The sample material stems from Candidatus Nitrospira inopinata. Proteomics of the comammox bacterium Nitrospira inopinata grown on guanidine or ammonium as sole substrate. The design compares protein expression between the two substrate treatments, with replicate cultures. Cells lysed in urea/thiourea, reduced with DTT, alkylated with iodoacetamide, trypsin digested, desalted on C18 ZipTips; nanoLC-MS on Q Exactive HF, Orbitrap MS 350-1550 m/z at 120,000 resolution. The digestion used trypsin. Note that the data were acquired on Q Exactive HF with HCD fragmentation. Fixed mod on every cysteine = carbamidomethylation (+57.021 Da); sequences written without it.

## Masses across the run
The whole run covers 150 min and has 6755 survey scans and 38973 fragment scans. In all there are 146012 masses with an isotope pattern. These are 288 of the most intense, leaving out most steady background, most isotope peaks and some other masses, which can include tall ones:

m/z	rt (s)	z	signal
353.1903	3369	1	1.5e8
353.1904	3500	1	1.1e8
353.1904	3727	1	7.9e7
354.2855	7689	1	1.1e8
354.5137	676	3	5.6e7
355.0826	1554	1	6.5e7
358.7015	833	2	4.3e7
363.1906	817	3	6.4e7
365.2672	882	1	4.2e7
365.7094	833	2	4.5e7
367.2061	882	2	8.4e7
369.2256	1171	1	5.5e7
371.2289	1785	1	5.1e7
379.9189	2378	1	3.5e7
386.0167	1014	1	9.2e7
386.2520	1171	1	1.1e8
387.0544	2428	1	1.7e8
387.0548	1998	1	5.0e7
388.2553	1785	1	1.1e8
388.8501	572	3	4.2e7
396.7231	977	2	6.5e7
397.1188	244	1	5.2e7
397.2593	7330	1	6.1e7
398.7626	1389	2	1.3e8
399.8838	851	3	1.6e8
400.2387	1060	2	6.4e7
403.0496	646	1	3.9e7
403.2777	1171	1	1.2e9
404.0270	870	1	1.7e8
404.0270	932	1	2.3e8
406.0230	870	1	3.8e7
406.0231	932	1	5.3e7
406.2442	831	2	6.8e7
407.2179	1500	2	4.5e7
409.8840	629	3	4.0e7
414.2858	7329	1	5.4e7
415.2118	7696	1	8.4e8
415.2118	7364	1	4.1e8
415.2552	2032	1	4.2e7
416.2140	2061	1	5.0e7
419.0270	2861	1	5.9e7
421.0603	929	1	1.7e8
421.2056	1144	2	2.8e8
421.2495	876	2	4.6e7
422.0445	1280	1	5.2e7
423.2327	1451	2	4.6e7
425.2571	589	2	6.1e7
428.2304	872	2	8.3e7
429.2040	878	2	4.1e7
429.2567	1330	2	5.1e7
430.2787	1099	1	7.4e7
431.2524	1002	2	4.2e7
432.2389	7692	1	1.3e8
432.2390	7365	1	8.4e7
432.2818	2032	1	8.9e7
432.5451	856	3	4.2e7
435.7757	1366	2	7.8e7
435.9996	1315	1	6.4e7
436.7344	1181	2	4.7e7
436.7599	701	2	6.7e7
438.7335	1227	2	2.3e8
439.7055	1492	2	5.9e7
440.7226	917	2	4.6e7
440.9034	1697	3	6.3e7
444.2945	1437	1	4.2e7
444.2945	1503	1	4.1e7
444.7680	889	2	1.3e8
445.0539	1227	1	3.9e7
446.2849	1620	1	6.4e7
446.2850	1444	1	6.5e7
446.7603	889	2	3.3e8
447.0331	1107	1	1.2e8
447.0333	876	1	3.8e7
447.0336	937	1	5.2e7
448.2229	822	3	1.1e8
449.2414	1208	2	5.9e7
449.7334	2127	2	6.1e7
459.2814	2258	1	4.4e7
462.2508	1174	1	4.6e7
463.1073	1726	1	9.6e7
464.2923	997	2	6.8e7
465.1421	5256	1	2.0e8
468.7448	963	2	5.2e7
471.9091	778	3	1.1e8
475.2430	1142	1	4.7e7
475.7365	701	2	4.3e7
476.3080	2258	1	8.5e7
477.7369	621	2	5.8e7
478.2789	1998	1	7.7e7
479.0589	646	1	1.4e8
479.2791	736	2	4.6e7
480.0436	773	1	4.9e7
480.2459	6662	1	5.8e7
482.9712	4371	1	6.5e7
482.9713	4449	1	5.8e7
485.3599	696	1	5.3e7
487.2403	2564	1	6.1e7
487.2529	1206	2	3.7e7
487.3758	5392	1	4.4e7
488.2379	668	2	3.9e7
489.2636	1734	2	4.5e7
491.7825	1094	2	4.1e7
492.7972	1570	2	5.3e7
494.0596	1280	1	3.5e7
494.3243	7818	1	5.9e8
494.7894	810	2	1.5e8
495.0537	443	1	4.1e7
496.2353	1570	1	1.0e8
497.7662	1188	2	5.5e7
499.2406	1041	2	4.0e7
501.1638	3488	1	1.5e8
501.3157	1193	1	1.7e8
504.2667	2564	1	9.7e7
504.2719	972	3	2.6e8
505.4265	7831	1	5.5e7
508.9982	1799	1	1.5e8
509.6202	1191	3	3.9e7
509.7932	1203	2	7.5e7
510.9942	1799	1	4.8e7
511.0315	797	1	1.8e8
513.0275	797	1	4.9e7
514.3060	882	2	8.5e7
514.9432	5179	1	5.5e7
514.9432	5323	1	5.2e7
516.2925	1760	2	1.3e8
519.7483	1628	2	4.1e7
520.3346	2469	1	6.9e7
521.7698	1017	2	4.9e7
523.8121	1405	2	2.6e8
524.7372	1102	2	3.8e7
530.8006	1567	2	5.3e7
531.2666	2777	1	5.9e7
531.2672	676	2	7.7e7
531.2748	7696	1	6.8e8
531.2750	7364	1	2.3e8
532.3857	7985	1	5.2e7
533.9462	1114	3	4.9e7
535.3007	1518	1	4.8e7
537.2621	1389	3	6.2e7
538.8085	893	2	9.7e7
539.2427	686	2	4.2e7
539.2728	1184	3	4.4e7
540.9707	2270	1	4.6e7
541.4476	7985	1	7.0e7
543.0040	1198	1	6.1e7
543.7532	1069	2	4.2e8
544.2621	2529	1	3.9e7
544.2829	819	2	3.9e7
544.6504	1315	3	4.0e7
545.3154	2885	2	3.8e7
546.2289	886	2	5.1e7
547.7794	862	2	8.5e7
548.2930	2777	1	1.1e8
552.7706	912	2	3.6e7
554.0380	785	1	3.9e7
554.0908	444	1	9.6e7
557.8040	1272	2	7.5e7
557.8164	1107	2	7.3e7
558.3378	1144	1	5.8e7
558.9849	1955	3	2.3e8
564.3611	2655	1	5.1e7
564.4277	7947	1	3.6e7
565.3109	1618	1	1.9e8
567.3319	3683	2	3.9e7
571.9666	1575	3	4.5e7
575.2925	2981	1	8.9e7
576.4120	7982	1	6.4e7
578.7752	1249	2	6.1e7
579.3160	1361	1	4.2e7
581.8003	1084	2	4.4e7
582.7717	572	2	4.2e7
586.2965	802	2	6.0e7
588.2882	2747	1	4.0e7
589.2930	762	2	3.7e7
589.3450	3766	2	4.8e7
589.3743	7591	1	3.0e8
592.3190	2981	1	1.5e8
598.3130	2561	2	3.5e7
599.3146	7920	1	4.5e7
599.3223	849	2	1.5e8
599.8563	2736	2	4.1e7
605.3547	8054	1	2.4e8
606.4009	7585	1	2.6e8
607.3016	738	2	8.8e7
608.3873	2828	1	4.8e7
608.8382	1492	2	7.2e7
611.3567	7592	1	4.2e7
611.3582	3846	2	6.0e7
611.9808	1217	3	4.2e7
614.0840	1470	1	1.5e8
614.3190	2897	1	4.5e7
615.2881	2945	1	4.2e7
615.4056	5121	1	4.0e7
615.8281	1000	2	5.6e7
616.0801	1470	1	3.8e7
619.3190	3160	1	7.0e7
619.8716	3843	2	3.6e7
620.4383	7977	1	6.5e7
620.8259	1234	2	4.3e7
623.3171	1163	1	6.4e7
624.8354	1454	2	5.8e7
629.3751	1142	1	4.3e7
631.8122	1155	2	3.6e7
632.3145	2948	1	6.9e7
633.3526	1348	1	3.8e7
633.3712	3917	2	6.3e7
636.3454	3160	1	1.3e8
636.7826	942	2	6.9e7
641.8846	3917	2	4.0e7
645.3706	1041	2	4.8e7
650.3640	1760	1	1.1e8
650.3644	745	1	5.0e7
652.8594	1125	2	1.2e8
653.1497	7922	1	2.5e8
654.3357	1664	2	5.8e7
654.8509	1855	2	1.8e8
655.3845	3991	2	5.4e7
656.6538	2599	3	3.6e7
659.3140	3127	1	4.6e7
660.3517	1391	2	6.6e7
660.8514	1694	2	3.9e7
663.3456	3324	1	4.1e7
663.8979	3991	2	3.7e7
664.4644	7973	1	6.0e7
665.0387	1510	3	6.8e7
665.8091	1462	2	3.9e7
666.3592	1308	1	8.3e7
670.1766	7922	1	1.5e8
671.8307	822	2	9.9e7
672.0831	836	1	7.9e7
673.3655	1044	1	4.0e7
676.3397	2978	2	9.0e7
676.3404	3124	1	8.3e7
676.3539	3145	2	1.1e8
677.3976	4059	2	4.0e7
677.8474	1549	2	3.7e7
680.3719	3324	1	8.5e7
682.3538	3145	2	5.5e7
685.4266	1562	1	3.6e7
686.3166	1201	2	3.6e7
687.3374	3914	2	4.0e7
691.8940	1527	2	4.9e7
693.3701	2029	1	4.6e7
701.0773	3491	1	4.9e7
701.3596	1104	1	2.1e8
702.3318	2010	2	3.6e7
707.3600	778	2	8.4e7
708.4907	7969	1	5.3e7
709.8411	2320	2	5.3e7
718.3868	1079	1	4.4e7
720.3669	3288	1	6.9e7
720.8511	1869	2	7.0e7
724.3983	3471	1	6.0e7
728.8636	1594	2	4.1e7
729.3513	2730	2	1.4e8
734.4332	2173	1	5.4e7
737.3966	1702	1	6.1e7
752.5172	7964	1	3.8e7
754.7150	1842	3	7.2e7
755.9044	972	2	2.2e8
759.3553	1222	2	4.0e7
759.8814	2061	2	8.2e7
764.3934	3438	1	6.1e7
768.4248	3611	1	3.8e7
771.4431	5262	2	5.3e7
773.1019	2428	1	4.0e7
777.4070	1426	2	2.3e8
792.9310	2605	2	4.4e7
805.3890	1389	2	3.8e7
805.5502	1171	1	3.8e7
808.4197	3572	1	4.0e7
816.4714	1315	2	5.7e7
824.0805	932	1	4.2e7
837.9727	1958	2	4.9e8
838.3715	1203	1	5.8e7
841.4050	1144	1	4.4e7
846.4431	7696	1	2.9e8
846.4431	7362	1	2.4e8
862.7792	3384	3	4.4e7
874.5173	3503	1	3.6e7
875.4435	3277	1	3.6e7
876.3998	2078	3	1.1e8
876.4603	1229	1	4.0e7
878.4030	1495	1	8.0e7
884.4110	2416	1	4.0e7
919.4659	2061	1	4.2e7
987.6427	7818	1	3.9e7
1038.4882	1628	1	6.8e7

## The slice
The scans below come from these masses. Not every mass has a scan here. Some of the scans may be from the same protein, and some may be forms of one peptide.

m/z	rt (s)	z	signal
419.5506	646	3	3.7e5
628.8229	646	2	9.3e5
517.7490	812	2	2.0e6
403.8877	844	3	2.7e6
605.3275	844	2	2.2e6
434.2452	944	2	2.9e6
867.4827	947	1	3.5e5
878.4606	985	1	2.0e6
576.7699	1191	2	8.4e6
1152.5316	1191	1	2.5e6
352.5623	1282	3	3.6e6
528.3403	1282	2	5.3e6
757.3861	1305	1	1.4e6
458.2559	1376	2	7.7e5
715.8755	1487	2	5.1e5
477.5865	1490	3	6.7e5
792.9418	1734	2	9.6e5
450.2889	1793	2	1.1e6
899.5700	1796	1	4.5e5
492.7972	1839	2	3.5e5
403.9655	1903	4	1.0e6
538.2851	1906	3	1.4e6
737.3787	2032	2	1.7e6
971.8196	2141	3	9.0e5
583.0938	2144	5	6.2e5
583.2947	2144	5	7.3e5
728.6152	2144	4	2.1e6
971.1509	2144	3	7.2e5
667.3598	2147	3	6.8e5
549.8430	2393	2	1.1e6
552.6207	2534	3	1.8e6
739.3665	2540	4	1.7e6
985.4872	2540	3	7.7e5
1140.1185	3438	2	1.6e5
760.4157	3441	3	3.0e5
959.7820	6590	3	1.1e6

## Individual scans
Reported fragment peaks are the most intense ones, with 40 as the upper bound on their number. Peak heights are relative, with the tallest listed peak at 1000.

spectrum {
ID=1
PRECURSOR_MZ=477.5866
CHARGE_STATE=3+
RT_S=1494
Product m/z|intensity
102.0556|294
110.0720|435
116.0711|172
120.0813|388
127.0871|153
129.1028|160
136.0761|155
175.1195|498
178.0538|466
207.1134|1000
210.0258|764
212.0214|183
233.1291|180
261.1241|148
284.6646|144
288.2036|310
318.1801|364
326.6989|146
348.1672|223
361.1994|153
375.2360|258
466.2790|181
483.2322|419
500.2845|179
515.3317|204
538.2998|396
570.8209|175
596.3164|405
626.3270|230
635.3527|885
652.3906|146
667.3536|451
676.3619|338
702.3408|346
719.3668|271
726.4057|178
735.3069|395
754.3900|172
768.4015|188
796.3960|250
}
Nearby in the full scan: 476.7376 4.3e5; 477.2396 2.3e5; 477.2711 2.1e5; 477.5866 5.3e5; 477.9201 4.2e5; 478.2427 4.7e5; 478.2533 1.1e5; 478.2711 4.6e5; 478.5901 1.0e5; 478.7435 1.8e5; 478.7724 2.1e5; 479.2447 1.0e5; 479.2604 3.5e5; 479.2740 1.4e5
Annotated peaks:
175.1195,y1
375.2360,y3
538.2998,y4
635.3527,y5
318.1801,y5++
483.2322,b5
596.3164,b6
667.3536,b7
796.3960,b8
768.4015,a8
102.0556,Imm-E
136.0761,Imm-Y
First choice: GGRPDLAEPYLSR
Probability correct: 0.98

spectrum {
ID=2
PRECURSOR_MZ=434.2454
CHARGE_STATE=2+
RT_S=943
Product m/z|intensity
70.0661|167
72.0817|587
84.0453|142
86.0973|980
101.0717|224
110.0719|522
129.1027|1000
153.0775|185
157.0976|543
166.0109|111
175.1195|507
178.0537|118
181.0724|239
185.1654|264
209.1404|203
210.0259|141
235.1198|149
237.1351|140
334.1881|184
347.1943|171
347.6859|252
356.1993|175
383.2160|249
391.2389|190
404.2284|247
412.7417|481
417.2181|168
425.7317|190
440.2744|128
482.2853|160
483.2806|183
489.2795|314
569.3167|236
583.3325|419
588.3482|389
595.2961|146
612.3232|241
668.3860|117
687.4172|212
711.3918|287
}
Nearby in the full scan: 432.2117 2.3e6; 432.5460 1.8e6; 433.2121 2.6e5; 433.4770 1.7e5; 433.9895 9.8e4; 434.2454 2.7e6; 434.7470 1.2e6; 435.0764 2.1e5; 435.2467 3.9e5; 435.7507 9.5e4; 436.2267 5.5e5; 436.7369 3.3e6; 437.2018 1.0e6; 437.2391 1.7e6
Annotated peaks:
175.1195,y1
489.2795,y4
588.3482,y5
687.4172,y6
181.0724,b1
153.0775,a1
425.7317,parent-NH3++
72.0817,Imm-V
86.0973,Imm-L/I
110.0719,Imm-H
First choice: [Carbamyl]-HVVNSLR
Probability correct: 0.85

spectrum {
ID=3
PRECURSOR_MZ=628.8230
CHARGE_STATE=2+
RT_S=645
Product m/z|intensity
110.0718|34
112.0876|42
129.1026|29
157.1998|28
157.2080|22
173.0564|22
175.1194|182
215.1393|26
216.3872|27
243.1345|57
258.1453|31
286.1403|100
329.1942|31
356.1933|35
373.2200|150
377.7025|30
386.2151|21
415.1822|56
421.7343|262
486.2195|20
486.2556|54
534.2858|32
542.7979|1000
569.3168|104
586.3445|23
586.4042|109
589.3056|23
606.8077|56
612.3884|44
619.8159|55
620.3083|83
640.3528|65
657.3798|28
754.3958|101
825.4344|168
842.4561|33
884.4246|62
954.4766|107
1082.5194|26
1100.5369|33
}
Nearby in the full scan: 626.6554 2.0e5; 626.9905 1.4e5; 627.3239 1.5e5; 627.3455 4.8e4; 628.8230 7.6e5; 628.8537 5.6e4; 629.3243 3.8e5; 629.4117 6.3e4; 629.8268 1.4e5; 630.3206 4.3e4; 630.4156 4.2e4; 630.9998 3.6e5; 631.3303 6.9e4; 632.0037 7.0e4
Annotated peaks:
175.1194,y1
373.2200,y3
586.3445,y5
657.3798,y6
329.1942,y6++
386.2151,y7++
842.4561,y8
421.7343,y8++
486.2556,y9++
542.7979,y10++
173.0564,b2
286.1403,b3
415.1822,b4
486.2195,b5
884.4246,b9
1082.5194,b11
356.1933,y3-NH3
569.3168,y5-NH3
640.3528,y6-NH3
754.3958,y7-NH3
377.7025,y7-NH3++
825.4344,y8-NH3
954.4766,y9-NH3
534.2858,y10-NH3++
258.1453,a3
619.8159,parent-H2O++
620.3083,parent-NH3++
215.1393,int. IE-CO
243.1345,int. IE
112.0876,Imm-R-NH3
First choice: GDIEANAGRPTR
Probability correct: 0.99

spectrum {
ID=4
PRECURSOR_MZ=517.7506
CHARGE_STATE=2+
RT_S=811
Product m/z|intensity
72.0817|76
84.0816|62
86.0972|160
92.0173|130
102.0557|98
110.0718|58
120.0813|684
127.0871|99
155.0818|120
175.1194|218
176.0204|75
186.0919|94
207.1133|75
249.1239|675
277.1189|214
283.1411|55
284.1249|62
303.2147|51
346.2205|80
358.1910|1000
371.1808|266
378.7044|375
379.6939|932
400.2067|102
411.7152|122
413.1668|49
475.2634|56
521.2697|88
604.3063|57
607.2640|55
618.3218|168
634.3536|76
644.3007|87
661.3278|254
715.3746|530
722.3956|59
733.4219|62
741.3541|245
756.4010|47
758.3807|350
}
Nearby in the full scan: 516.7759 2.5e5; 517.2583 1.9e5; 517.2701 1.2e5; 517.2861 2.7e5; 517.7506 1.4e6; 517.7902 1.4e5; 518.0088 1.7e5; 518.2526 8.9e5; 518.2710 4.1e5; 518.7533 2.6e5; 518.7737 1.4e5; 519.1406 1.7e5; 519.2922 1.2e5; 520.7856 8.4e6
Annotated peaks:
175.1194,y1
346.2205,y2
475.2634,y3
604.3063,y4
661.3278,y5
758.3807,y6
379.6939,y6++
277.1189,b2
644.3007,y5-NH3
741.3541,y6-NH3
371.1808,y6-NH3++
249.1239,a2
127.0871,int. PG-CO
155.0818,int. PG
284.1249,int. EPG
413.1668,int. EPGE
102.0557,Imm-E
120.0813,Imm-F
First choice: FEPGEEK[Carbamyl]R
Probability correct: 0.90

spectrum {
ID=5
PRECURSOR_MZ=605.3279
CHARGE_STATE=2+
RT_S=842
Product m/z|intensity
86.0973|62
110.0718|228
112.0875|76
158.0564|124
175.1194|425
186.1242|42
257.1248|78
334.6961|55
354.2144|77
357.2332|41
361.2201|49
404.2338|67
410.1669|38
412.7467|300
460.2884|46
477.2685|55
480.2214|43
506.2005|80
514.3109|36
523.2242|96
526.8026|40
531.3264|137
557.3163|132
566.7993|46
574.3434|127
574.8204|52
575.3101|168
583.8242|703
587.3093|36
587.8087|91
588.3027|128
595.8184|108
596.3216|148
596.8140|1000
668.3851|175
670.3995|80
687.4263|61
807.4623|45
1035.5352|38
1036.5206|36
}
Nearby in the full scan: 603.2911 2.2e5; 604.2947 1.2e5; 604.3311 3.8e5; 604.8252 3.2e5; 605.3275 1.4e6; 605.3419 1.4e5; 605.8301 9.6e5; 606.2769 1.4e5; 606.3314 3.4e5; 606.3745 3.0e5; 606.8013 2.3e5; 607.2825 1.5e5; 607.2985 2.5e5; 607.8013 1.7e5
Annotated peaks:
175.1194,y1
361.2201,y3
460.2884,y4
531.3264,y5
668.3851,y6
334.6961,y6++
410.1669,b4-H2O
595.8184,parent-H2O++
86.0973,Imm-L/I
110.0718,Imm-H
112.0875,Imm-R-NH3
596.3216,parent-H2O++ M+1
First choice: EPSNIHAVVSR at M+1
Probability correct: 0.99

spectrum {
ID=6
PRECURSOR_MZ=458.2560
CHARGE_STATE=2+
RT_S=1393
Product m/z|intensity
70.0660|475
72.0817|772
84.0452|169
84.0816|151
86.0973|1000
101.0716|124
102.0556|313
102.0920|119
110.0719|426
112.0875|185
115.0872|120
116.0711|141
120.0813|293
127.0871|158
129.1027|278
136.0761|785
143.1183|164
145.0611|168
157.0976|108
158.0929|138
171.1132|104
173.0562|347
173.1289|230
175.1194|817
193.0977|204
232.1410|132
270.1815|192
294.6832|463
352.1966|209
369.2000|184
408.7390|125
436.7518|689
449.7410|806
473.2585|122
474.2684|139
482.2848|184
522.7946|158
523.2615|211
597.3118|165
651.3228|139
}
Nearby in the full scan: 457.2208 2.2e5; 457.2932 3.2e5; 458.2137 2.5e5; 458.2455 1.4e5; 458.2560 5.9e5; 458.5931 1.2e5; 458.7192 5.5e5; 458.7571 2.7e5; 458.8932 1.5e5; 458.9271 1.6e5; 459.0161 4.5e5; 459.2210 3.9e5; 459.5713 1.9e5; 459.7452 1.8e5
Annotated peaks:
175.1194,y1
474.2684,y4
157.0976,b1
158.0929,y1-NH3
129.1027,a1
449.7410,parent-NH3++
84.0452,Imm-E-H2O
86.0973,Imm-L/I
102.0556,Imm-E
112.0875,Imm-R-NH3
First choice: [Carbamyl]-LRELGER
Probability correct: 0.30

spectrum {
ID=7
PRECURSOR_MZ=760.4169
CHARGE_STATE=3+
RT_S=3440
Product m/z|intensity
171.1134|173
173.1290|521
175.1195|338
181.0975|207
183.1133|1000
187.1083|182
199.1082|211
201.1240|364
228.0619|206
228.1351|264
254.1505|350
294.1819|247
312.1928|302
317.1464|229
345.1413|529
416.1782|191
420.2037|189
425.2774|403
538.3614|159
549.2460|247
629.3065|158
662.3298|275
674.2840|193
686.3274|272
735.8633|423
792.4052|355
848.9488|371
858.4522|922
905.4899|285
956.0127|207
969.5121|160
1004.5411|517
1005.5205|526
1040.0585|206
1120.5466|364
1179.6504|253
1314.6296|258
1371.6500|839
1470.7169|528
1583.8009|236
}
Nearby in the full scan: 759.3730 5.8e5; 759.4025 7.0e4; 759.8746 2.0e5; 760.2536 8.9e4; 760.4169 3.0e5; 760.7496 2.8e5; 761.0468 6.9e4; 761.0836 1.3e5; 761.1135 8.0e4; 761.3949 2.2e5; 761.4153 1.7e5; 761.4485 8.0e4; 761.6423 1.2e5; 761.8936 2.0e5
Annotated peaks:
175.1195,y1
420.2037,y3
549.2460,y4
662.3298,y5
858.4522,y7
1005.5205,y8
1120.5466,y9
629.3065,y10++
1314.6296,y11
1371.6500,y12
686.3274,y12++
1470.7169,y13
735.8633,y13++
1583.8009,y14
792.4052,y14++
848.9488,y15++
905.4899,y16++
956.0127,y17++
1004.5411,y18++
1040.0585,y19++
201.1240,b2
183.1133,b2-H2O
254.1505,b3-H2O
173.1290,a2
171.1134,int. PT-CO
181.0975,int. PT-H2O
199.1082,int. PT
294.1819,int. PTL-H2O
312.1928,int. PTL
425.2774,int. PTLL
538.3614,int. PTLLI
First choice: VTAPTLLIVGGHDFPVIEMNR
Probability correct: 0.99

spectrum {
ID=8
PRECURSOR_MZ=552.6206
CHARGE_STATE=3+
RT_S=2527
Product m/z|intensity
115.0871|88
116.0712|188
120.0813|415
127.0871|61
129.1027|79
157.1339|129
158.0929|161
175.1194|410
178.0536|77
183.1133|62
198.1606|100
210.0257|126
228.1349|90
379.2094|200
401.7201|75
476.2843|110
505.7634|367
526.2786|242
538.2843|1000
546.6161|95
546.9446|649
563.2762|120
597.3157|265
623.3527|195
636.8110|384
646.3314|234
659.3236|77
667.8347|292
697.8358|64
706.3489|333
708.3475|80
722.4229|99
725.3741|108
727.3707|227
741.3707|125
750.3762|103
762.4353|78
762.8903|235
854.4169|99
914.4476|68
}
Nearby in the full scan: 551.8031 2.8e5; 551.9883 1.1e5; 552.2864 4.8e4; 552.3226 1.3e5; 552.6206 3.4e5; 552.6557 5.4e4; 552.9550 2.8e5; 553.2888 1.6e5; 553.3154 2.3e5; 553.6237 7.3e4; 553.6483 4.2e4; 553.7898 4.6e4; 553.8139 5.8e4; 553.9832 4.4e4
Annotated peaks:
175.1194,y1
379.2094,y3
526.2786,y4
597.3157,y5
725.3741,y6
854.4169,y7
505.7634,y8++
563.2762,y9++
636.8110,y10++
228.1349,b2
646.3314,b5
401.7201,b6++
667.8347,b11++
741.3707,b12++
158.0929,y1-NH3
708.3475,y6-NH3
706.3489,y11-NH3++
762.8903,y12-NH3++
914.4476,b7-NH3
659.3236,b11-NH3++
546.6161,parent-H2O+++
546.9446,parent-NH3+++
120.0813,Imm-F
First choice: [Carbamyl]-ALRFDREQAFGFR
Probability correct: 0.85

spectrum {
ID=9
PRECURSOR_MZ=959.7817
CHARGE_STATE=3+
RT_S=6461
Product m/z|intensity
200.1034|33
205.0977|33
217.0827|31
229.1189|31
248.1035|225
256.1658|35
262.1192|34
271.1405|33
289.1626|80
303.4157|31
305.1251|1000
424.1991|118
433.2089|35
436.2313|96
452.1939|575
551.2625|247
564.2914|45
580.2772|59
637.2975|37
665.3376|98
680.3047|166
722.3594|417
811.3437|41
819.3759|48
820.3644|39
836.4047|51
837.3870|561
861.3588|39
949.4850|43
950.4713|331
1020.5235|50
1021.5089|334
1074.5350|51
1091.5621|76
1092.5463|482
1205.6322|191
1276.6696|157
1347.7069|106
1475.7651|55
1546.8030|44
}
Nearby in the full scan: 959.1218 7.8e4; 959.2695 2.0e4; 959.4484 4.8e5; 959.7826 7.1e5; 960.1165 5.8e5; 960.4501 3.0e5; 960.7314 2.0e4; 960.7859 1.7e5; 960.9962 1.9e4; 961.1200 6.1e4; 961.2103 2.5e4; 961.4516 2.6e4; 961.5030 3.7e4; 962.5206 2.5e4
Annotated peaks: none made
First choice: no reliable match

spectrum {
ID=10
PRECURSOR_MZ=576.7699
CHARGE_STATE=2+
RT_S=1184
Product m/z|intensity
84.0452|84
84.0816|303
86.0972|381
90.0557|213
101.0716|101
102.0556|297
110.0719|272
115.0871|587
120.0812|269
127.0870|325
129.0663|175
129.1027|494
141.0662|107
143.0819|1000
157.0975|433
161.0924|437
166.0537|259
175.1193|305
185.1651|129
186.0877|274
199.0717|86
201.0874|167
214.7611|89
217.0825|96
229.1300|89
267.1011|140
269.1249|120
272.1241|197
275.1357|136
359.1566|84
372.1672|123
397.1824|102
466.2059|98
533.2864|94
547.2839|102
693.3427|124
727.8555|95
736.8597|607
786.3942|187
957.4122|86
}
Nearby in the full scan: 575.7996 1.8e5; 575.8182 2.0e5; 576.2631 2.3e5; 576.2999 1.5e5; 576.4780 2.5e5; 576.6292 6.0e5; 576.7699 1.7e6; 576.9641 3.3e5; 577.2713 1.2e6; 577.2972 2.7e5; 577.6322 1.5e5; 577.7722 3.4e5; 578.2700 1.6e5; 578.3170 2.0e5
Annotated peaks:
90.0557,y1
161.0924,y2
275.1357,y4
143.0819,b2
272.1241,b3
359.1566,b4
115.0871,a2
186.0877,int. GGA
84.0452,Imm-E-H2O
102.0556,Imm-E
120.0812,Imm-F
First choice: AAESGFSGK[Carbamyl]GGAA
Probability correct: 0.90

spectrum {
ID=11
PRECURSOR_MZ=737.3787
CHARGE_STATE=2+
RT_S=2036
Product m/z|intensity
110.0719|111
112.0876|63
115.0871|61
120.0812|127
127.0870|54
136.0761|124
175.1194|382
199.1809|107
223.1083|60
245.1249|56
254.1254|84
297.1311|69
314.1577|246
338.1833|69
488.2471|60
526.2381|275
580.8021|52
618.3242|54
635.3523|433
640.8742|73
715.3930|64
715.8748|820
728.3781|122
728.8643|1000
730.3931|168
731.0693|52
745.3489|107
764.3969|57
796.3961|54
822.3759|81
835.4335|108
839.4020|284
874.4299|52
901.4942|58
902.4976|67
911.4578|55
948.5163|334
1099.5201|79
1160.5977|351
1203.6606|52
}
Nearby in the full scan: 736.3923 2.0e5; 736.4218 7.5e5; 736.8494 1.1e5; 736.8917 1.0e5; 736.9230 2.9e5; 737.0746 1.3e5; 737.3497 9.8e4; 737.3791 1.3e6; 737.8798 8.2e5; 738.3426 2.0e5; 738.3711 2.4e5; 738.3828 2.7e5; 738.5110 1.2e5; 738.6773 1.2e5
Against scan 1, the neutral mass is about 43.00 Da heavier. Recurring here: scan 1's y1 and y5. Shifted by that mass: scan 1's b5 to 526.2381, b8 to 839.4020.
Annotated peaks:
175.1194,y1
635.3523,y5
764.3969,y6
835.4335,y7
948.5163,y8
1160.5977,y10
580.8021,y10++
314.1577,b3
526.2381,b5
839.4020,b8
1099.5201,b10
245.1249,y2-NH3
618.3242,y5-NH3
297.1311,b3-NH3
822.3759,b8-NH3
728.3781,parent-H2O++
728.8643,parent-NH3++
112.0876,Imm-R-NH3
136.0761,Imm-Y
First choice: [Carbamyl]-GGRPDLAEPYLSR
Probability correct: 0.85

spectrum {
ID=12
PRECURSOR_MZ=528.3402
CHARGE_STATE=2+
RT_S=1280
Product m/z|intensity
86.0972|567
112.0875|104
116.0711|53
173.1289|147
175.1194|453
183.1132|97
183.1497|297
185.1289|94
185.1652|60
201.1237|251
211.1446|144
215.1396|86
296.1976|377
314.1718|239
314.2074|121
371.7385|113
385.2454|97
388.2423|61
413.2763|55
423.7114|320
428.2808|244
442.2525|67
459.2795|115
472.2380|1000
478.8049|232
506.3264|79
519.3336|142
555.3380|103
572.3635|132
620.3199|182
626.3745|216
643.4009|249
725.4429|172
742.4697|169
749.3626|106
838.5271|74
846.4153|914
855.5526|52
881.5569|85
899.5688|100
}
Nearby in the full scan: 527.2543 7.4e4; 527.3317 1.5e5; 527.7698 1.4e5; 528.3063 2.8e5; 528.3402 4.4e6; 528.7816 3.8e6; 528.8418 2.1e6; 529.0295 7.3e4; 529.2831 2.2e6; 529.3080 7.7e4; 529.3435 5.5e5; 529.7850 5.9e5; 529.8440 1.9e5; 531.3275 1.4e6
Annotated peaks:
175.1194,y1
388.2423,y3
459.2795,y4
572.3635,y5
643.4009,y6
742.4697,y7
371.7385,y7++
855.5526,y8
428.2808,y8++
478.8049,y9++
201.1237,b2
314.2074,b3
413.2763,b4
881.5569,b9
442.2525,y4-NH3
555.3380,y5-NH3
626.3745,y6-NH3
838.5271,y8-NH3
183.1132,b2-H2O
296.1976,b3-H2O
173.1289,a2
519.3336,parent-H2O++
185.1289,int. AL
215.1396,int. TI
385.2454,int. TIVA
86.0972,Imm-L/I
112.0875,Imm-R-NH3
First choice: VTIVALAGRR
Probability correct: 0.99

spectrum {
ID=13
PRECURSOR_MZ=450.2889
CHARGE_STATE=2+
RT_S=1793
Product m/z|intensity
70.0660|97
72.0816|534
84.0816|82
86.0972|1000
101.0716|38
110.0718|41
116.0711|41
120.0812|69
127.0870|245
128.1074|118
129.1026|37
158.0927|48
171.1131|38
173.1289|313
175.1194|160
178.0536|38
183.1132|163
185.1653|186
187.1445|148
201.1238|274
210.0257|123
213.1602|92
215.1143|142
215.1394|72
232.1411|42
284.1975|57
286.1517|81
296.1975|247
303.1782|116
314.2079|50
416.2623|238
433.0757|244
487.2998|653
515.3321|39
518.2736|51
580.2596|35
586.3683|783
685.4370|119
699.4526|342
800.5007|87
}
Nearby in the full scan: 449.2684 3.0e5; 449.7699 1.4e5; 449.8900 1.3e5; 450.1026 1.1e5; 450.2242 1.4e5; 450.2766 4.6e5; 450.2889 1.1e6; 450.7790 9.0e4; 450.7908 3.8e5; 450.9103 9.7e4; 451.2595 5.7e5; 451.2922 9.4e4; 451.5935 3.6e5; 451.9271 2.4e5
Relative to scan 12, the neutral mass is about 156.10 Da lighter. Recurring here: scan 12's b2, b3 and y1. Shifted by that mass: that scan's y3 to 232.1411 (y2 here), y4 to 303.1782 (y3 here), y5 to 416.2623 (y4 here), y6 to 487.2998 (y5 here), y7 to 586.3683 (y6 here).
Annotated peaks:
175.1194,y1
232.1411,y2
303.1782,y3
416.2623,y4
487.2998,y5
586.3683,y6
699.4526,y7
800.5007,y8
201.1238,b2
314.2079,b3
158.0927,y1-NH3
215.1143,y2-NH3
286.1517,y3-NH3
183.1132,b2-H2O
296.1975,b3-H2O
173.1289,a2
171.1131,int. VA
185.1653,int. IV-CO
187.1445,int. TI-CO
213.1602,int. IV
215.1394,int. TI
284.1975,int. IVA
72.0816,Imm-V
86.0972,Imm-L/I
First choice: VTIVALAGR
Probability correct: 0.99

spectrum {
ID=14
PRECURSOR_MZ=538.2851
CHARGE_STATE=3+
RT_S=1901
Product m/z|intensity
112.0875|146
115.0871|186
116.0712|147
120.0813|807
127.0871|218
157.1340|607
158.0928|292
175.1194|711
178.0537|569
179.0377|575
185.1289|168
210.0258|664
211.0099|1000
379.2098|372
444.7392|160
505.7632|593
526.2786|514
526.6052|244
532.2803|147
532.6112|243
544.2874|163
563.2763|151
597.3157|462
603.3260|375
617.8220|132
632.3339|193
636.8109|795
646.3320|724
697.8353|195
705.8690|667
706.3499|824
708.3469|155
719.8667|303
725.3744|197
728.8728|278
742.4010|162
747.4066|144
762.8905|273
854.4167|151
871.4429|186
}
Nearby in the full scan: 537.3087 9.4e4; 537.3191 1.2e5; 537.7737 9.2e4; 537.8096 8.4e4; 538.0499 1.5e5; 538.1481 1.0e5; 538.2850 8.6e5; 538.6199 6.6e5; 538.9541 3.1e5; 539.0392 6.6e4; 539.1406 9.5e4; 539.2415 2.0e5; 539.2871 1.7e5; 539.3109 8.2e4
Compared with scan 8, the neutral mass is about 43.01 Da lighter. The peaks in common include that scan's y3, y4, y5, y6, y7, y8++, y9++ and y10++. Moved by the same mass, divided by the ion's charge: that scan's b2 to 185.1289, b5 to 603.3260, b11++ to 646.3320, b12++ to 719.8667.
Annotated peaks:
175.1194,y1
379.2098,y3
526.2786,y4
597.3157,y5
725.3744,y6
854.4167,y7
505.7632,y8++
563.2763,y9++
636.8109,y10++
185.1289,b2
603.3260,b5
444.7392,b7++
544.2874,b9++
617.8220,b10++
646.3320,b11++
719.8667,b12++
158.0928,y1-NH3
708.3469,y6-NH3
706.3499,y11-NH3++
762.8905,y12-NH3++
742.4010,b6-NH3
871.4429,b7-NH3
157.1340,a2
532.2803,parent-H2O+++
532.6112,parent-NH3+++
112.0875,Imm-R-NH3
120.0813,Imm-F
First choice: ALRFDREQAFGFR
Probability correct: 0.99

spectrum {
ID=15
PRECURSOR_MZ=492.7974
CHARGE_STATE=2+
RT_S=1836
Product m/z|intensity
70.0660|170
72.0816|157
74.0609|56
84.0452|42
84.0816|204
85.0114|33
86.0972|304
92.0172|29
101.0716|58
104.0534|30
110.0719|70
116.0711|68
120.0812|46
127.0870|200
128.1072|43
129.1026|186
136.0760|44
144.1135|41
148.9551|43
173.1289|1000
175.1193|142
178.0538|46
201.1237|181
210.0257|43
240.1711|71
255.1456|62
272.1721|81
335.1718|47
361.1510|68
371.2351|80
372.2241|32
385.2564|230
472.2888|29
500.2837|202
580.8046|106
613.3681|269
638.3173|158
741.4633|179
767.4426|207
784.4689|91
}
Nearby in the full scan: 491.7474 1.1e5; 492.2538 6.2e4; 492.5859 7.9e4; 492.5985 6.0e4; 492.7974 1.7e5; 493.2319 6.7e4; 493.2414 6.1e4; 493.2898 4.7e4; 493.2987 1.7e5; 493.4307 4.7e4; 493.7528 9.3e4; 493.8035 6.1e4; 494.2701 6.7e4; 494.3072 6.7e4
Annotated peaks:
175.1193,y1
272.1721,y2
385.2564,y3
500.2837,y4
613.3681,y5
784.4689,y6
201.1237,b2
372.2241,b3
255.1456,y2-NH3
767.4426,y6-NH3
74.0609,a1
173.1289,a2
70.0660,Imm-P
72.0816,Imm-V
86.0972,Imm-L/I
First choice: TVK[Carbamyl]LDLPR
Probability correct: 0.70
Next best: [Carbamyl]-TVKLDLPR [0.15]
These differ only in where the modification sits.

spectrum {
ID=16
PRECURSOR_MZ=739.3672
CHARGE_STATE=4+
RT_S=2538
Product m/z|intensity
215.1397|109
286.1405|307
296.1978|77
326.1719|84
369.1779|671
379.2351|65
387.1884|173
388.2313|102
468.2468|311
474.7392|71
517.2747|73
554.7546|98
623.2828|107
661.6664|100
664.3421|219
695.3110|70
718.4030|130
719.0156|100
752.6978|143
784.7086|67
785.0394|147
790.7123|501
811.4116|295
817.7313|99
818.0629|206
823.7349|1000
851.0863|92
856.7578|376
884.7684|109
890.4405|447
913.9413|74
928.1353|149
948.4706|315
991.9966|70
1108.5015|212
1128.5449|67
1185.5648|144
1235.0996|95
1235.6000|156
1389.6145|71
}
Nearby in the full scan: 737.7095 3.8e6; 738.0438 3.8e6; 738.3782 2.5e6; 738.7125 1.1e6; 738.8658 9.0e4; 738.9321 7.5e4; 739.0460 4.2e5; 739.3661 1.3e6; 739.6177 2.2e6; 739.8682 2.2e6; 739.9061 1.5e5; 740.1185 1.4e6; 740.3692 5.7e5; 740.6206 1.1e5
Annotated peaks:
388.2313,y3
517.2747,y4
664.3421,y5
811.4116,y6
948.4706,y7
474.7392,y7++
1108.5015,y8
554.7546,y8++
623.2828,y9++
1389.6145,y11
695.3110,y11++
913.9413,y15++
991.9966,y16++
661.6664,y16+++
719.0156,y18+++
752.6978,y19+++
1185.5648,y20++
790.7123,y20+++
1235.0996,y21++
823.7349,y21+++
856.7578,y22+++
890.4405,y23+++
928.1353,y24+++
286.1405,b2
387.1884,b3
369.1779,b3-H2O
468.2468,b4-H2O
215.1397,int. LT
1235.6000,y21++ M+1
First choice: [Carbamyl]-ELTVVNTGDRPIQVGSHCHFFEVNR
Probability correct: 0.90

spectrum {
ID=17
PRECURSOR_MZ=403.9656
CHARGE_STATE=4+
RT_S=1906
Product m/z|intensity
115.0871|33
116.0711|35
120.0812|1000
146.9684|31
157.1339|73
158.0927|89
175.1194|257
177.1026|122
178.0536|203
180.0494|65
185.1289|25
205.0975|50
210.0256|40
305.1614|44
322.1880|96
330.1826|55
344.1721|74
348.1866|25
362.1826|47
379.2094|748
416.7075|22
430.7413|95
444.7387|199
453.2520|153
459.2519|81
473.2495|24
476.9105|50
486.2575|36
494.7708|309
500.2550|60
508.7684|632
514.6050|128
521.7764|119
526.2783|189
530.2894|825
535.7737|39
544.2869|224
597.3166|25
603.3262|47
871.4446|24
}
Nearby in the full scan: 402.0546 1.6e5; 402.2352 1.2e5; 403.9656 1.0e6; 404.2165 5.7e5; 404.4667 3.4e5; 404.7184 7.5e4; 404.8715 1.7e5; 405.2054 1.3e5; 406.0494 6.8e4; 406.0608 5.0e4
The same neutral mass as scan 14, in a different charge state and at about the same time. Recurring here: that scan's b2, b5, b7++, b9++, y1, y3, y4 and y5.
Annotated peaks:
175.1194,y1
322.1880,y2
379.2094,y3
526.2783,y4
597.3166,y5
476.9105,y11+++
514.6050,y12+++
185.1289,b2
603.3262,b5
444.7387,b7++
508.7684,b8++
544.2869,b9++
158.0927,y1-NH3
305.1614,y2-NH3
362.1826,y3-NH3
871.4446,b7-NH3
500.2550,b8-NH3++
535.7737,b9-NH3++
157.1339,a2
177.1026,int. FG-CO
205.0975,int. FG
120.0812,Imm-F
First choice: ALRFDREQAFGFR
Probability correct: 0.99

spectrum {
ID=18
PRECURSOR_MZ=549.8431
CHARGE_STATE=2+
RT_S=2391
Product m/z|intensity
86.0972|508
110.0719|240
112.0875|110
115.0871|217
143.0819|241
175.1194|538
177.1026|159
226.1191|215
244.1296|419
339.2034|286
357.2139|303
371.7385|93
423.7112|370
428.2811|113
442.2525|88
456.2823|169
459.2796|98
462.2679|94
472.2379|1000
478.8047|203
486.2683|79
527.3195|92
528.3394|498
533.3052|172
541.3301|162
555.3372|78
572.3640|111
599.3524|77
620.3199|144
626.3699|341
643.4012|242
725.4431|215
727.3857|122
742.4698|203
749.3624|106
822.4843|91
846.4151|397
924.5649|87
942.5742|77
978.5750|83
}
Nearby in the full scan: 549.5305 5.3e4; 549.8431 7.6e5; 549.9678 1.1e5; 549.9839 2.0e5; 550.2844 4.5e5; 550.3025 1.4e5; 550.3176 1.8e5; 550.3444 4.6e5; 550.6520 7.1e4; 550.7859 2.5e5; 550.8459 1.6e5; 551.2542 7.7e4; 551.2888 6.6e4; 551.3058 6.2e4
Compared with scan 12, this peptide measures about 43.01 Da heavier. Recurring here: scan 12's y1, y4, y5, y6, y7, y7++, y8++ and y9++. Shifted by that mass: scan 12's b2 to 244.1296, b3 to 357.2139, b4 to 456.2823, b9 to 924.5649.
Annotated peaks:
175.1194,y1
459.2796,y4
572.3640,y5
643.4012,y6
742.4698,y7
371.7385,y7++
428.2811,y8++
478.8047,y9++
143.0819,b1
244.1296,b2
357.2139,b3
456.2823,b4
527.3195,b5
924.5649,b9
442.2525,y4-NH3
555.3372,y5-NH3
626.3699,y6-NH3
725.4431,y7-NH3
226.1191,b2-H2O
339.2034,b3-H2O
115.0871,a1
541.3301,parent-NH3++
86.0972,Imm-L/I
112.0875,Imm-R-NH3
First choice: [Carbamyl]-VTIVALAGRR
Probability correct: 0.90

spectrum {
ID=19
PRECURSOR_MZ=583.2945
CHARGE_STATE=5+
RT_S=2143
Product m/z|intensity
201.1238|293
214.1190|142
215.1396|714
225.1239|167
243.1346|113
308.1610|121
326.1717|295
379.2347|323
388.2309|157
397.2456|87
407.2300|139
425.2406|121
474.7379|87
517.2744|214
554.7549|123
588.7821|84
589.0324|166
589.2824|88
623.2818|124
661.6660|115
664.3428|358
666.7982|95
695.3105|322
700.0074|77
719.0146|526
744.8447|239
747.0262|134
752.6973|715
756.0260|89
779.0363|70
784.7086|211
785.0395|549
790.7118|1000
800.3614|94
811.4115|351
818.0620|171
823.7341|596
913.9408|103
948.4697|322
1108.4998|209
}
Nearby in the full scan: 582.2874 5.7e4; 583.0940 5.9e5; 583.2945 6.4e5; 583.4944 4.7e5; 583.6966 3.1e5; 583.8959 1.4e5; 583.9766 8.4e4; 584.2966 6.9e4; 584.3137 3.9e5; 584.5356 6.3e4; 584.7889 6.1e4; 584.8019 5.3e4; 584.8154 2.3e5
Annotated peaks:
388.2309,y3
517.2744,y4
664.3428,y5
811.4115,y6
948.4697,y7
474.7379,y7++
1108.4998,y8
554.7549,y8++
623.2818,y9++
666.7982,y10++
695.3105,y11++
744.8447,y12++
913.9408,y15++
661.6660,y16+++
700.0074,y17+++
719.0146,y18+++
752.6973,y19+++
790.7118,y20+++
823.7341,y21+++
243.1346,b2
800.3614,y13-NH3++
225.1239,b2-H2O
326.1717,b3-H2O
425.2406,b4-H2O
215.1396,a2
201.1238,int. TV
214.1190,int. VN
First choice: ELTVVNTGDRPIQVGSHCHFFEVNR at M+1
Probability correct: 0.99

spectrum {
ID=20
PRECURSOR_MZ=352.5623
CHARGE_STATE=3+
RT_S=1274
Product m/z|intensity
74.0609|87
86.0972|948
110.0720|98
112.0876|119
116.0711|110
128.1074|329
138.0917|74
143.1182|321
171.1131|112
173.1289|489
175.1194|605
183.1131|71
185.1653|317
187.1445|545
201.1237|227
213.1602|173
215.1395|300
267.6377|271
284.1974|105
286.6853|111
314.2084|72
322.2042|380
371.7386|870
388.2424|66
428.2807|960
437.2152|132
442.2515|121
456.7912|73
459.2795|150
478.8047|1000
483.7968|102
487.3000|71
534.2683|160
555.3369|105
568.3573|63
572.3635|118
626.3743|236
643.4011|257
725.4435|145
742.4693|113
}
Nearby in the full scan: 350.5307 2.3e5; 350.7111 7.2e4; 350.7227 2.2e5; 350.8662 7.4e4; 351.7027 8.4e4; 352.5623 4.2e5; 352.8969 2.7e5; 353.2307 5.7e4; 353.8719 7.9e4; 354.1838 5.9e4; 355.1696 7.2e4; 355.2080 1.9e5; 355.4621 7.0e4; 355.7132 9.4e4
The same neutral mass as scan 12, at another charge and at about the same time. Recurring here: scan 12's y3, y4, y5, y6, y7, y7++, y8++ and y9++.
Annotated peaks:
175.1194,y1
388.2424,y3
459.2795,y4
572.3635,y5
286.6853,y5++
643.4011,y6
322.2042,y6++
742.4693,y7
371.7386,y7++
428.2807,y8++
478.8047,y9++
201.1237,b2
314.2084,b3
442.2515,y4-NH3
555.3369,y5-NH3
626.3743,y6-NH3
183.1131,b2-H2O
173.1289,a2
143.1182,int. VA-CO
171.1131,int. VA
185.1653,int. IV-CO
187.1445,int. TI-CO
213.1602,int. IV
215.1395,int. TI
284.1974,int. IVA
74.0609,Imm-T
86.0972,Imm-L/I
112.0876,Imm-R-NH3
First choice: VTIVALAGRR
Probability correct: 0.99

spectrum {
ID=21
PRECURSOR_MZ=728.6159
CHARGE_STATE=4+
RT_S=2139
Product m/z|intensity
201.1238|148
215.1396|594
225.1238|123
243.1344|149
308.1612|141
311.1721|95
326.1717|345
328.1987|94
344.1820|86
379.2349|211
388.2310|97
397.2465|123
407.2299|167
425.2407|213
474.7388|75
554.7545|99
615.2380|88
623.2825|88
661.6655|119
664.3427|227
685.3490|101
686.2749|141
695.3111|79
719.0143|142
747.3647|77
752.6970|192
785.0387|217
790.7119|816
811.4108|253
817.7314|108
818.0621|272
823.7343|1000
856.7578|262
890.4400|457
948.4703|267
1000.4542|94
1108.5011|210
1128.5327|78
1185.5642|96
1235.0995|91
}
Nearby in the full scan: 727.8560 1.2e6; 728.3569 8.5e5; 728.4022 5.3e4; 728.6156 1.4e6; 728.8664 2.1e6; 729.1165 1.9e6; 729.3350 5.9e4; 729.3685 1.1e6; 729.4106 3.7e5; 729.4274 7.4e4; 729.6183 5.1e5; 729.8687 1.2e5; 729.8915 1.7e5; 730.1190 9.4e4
Against scan 16, the neutral mass is about 43.01 Da lighter. Recurring here: that scan's y18+++, y19+++, y20++, y20+++, y21++, y21+++, y22+++ and y23+++. Moved by the same mass: that scan's b2 to 243.1344, b3 to 344.1820.
Annotated peaks:
388.2310,y3
664.3427,y5
811.4108,y6
948.4703,y7
474.7388,y7++
1108.5011,y8
554.7545,y8++
623.2825,y9++
695.3111,y11++
661.6655,y16+++
719.0143,y18+++
1128.5327,y19++
752.6970,y19+++
1185.5642,y20++
790.7119,y20+++
1235.0995,y21++
823.7343,y21+++
856.7578,y22+++
890.4400,y23+++
243.1344,b2
344.1820,b3
225.1238,b2-H2O
326.1717,b3-H2O
425.2407,b4-H2O
215.1396,a2
201.1238,int. TV
First choice: ELTVVNTGDRPIQVGSHCHFFEVNR
Probability correct: 0.99

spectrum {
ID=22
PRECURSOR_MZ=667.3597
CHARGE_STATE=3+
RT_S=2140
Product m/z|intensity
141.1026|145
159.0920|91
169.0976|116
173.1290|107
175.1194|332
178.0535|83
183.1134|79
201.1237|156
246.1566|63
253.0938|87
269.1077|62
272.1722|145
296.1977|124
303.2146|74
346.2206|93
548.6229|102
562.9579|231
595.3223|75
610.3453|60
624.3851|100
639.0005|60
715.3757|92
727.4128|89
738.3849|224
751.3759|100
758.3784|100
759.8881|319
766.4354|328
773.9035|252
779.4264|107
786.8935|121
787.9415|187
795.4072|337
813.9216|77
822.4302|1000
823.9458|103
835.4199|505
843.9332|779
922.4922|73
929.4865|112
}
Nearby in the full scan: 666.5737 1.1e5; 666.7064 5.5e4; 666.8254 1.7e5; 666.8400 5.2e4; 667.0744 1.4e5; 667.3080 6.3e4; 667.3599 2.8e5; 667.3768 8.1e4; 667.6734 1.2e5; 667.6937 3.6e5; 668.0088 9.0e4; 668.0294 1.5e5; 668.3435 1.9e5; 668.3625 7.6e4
Annotated peaks:
175.1194,y1
346.2206,y2
758.3784,y6
759.8881,y13++
795.4072,y14++
843.9332,y15++
562.9579,y15+++
201.1237,b2
751.3759,y13-NH3++
786.8935,y14-NH3++
835.4199,y15-NH3++
183.1134,b2-H2O
296.1977,b3-H2O
173.1290,a2
141.1026,int. PA-CO
169.0976,int. PA
First choice: LSIPAGTAVRFEPGEEK[Carbamyl]R
Probability correct: 0.25

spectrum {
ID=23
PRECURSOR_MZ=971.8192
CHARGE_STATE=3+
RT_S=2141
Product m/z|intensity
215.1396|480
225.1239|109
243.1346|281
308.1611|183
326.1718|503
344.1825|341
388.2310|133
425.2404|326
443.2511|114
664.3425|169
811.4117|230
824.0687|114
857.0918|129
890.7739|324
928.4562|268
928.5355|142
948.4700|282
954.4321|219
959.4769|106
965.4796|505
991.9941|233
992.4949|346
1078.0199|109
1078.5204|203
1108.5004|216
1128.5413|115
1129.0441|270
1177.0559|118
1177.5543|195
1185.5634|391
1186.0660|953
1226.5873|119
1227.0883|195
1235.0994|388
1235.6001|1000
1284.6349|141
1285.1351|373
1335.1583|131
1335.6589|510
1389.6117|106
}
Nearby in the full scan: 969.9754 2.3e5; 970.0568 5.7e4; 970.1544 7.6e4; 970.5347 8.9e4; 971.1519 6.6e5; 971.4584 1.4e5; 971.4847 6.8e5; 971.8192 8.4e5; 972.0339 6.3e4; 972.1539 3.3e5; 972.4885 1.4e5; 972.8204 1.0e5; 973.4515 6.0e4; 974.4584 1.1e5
Annotated peaks:
388.2310,y3
664.3425,y5
811.4117,y6
948.4700,y7
1108.5004,y8
1389.6117,y11
991.9941,y16++
1078.0199,y18++
1128.5413,y19++
1185.5634,y20++
1235.0994,y21++
1284.6349,y22++
1335.1583,y23++
243.1346,b2
344.1825,b3
443.2511,b4
1177.0559,y20-NH3++
1226.5873,y21-NH3++
225.1239,b2-H2O
326.1718,b3-H2O
425.2404,b4-H2O
215.1396,a2
965.4796,parent-NH3+++
992.4949,y16++ M+1
1078.5204,y18++ M+1
1129.0441,y19++ M+1
1177.5543,y20-NH3++ M+1
1186.0660,y20++ M+1
1227.0883,y21-NH3++ M+1
1235.6001,y21++ M+1
1285.1351,y22++ M+1
1335.6589,y23++ M+1
First choice: ELTVVNTGDRPIQVGSHCHFFEVNR at M+2
Probability correct: 0.99

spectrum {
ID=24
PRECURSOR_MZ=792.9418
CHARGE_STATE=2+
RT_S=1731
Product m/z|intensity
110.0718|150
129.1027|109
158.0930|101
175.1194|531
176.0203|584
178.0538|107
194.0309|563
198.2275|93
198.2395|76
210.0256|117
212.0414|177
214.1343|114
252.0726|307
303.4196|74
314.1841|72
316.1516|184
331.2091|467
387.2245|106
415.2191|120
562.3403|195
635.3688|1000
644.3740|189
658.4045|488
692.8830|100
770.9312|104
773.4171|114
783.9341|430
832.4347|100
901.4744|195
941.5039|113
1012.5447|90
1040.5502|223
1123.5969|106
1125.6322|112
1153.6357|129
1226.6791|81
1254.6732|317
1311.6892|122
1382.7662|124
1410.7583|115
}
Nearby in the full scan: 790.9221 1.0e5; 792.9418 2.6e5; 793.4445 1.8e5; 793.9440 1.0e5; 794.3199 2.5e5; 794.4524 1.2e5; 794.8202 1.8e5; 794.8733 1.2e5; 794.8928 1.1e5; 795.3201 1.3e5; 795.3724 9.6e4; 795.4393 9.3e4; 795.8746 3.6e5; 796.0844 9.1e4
Annotated peaks:
175.1194,y1
331.2091,y3
644.3740,y6
773.4171,y7
901.4744,y8
635.3688,y11++
692.8830,y12++
316.1516,b3
415.2191,b4
941.5039,b8
1012.5447,b9
1125.6322,b10
1254.6732,b11
1311.6892,b12
1410.7583,b13
158.0930,y1-NH3
314.1841,y3-NH3
1040.5502,y9-NH3
1153.6357,y10-NH3
387.2245,a4
1226.6791,a11
1382.7662,a13
783.9341,parent-H2O++
First choice: LSDVIRQEAIEGVR
Probability correct: 0.99

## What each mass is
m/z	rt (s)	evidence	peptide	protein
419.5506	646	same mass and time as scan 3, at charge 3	GDIEANAGRPTR	ureB
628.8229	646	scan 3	GDIEANAGRPTR	ureB
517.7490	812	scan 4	FEPGEEK[Carbamyl]R	ureB
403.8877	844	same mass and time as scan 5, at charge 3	EPSNIHAVVSR at M+1	Dienelactone hydrolase domain-containing protein (A0A0S4KMD8)
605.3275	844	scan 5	EPSNIHAVVSR at M+1	Dienelactone hydrolase domain-containing protein (A0A0S4KMD8)
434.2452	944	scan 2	[Carbamyl]-HVVNSLR	ispH
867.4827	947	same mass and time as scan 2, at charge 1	[Carbamyl]-HVVNSLR	ispH
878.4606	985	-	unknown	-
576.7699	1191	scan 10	AAESGFSGK[Carbamyl]GGAA	ureB
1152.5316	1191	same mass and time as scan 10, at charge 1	AAESGFSGK[Carbamyl]GGAA	ureB
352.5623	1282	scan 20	VTIVALAGRR	ureB
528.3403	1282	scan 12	VTIVALAGRR	ureB
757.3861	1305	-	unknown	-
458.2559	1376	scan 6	[Carbamyl]-LRELGER (only a guess)	ispH, if the peptide is right
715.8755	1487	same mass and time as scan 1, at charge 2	GGRPDLAEPYLSR	Dienelactone hydrolase domain-containing protein (A0A0S4KMD8)
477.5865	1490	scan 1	GGRPDLAEPYLSR	Dienelactone hydrolase domain-containing protein (A0A0S4KMD8)
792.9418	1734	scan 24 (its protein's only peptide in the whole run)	LSDVIRQEAIEGVR	Uncharacterized protein (A0A0S4KVA9) (rests on one peptide)
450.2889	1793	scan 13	VTIVALAGR	ureB
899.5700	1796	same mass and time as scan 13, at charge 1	VTIVALAGR	ureB
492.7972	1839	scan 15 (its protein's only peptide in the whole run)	TVK[Carbamyl]LDLPR (site uncertain)	ruvB (rests on one peptide)
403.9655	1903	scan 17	ALRFDREQAFGFR	ureB
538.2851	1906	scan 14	ALRFDREQAFGFR	ureB
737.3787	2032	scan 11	[Carbamyl]-GGRPDLAEPYLSR	Dienelactone hydrolase domain-containing protein (A0A0S4KMD8)
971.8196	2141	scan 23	ELTVVNTGDRPIQVGSHCHFFEVNR at M+2	ureB
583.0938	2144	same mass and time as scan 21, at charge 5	ELTVVNTGDRPIQVGSHCHFFEVNR	ureB
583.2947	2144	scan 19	ELTVVNTGDRPIQVGSHCHFFEVNR at M+1	ureB
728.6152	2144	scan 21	ELTVVNTGDRPIQVGSHCHFFEVNR	ureB
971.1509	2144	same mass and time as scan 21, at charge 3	ELTVVNTGDRPIQVGSHCHFFEVNR	ureB
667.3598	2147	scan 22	LSIPAGTAVRFEPGEEK[Carbamyl]R (only a guess)	ureB, if the peptide is right
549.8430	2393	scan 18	[Carbamyl]-VTIVALAGRR	ureB
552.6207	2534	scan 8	[Carbamyl]-ALRFDREQAFGFR	ureB
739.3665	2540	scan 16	[Carbamyl]-ELTVVNTGDRPIQVGSHCHFFEVNR	ureB
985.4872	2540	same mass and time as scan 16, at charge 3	[Carbamyl]-ELTVVNTGDRPIQVGSHCHFFEVNR	ureB
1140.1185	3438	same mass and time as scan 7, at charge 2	VTAPTLLIVGGHDFPVIEMNR	Dienelactone hydrolase domain-containing protein (A0A0S4KMD8)
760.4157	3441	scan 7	VTAPTLLIVGGHDFPVIEMNR	Dienelactone hydrolase domain-containing protein (A0A0S4KMD8)
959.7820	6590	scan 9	unknown	-

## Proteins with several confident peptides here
- Scans 1, 5, 7 and 11: 3 peptides of Dienelactone hydrolase domain-containing protein (NITINOP_0551, A0A0S4KMD8, Candidatus Nitrospira). These scans cover residues 125-169 of its 217 residues.
- Scans 3, 4, 8, 10, 12, 13, 14, 16, 17, 18, 19, 20, 21 and 23: 7 peptides of Urease subunit beta (ureB, A0A0S4KYM1, Candidatus Nitrospira). These scans cover residues 41-90, 101-118 and 144-156 of its 156 residues. Scan 22 may belong here too.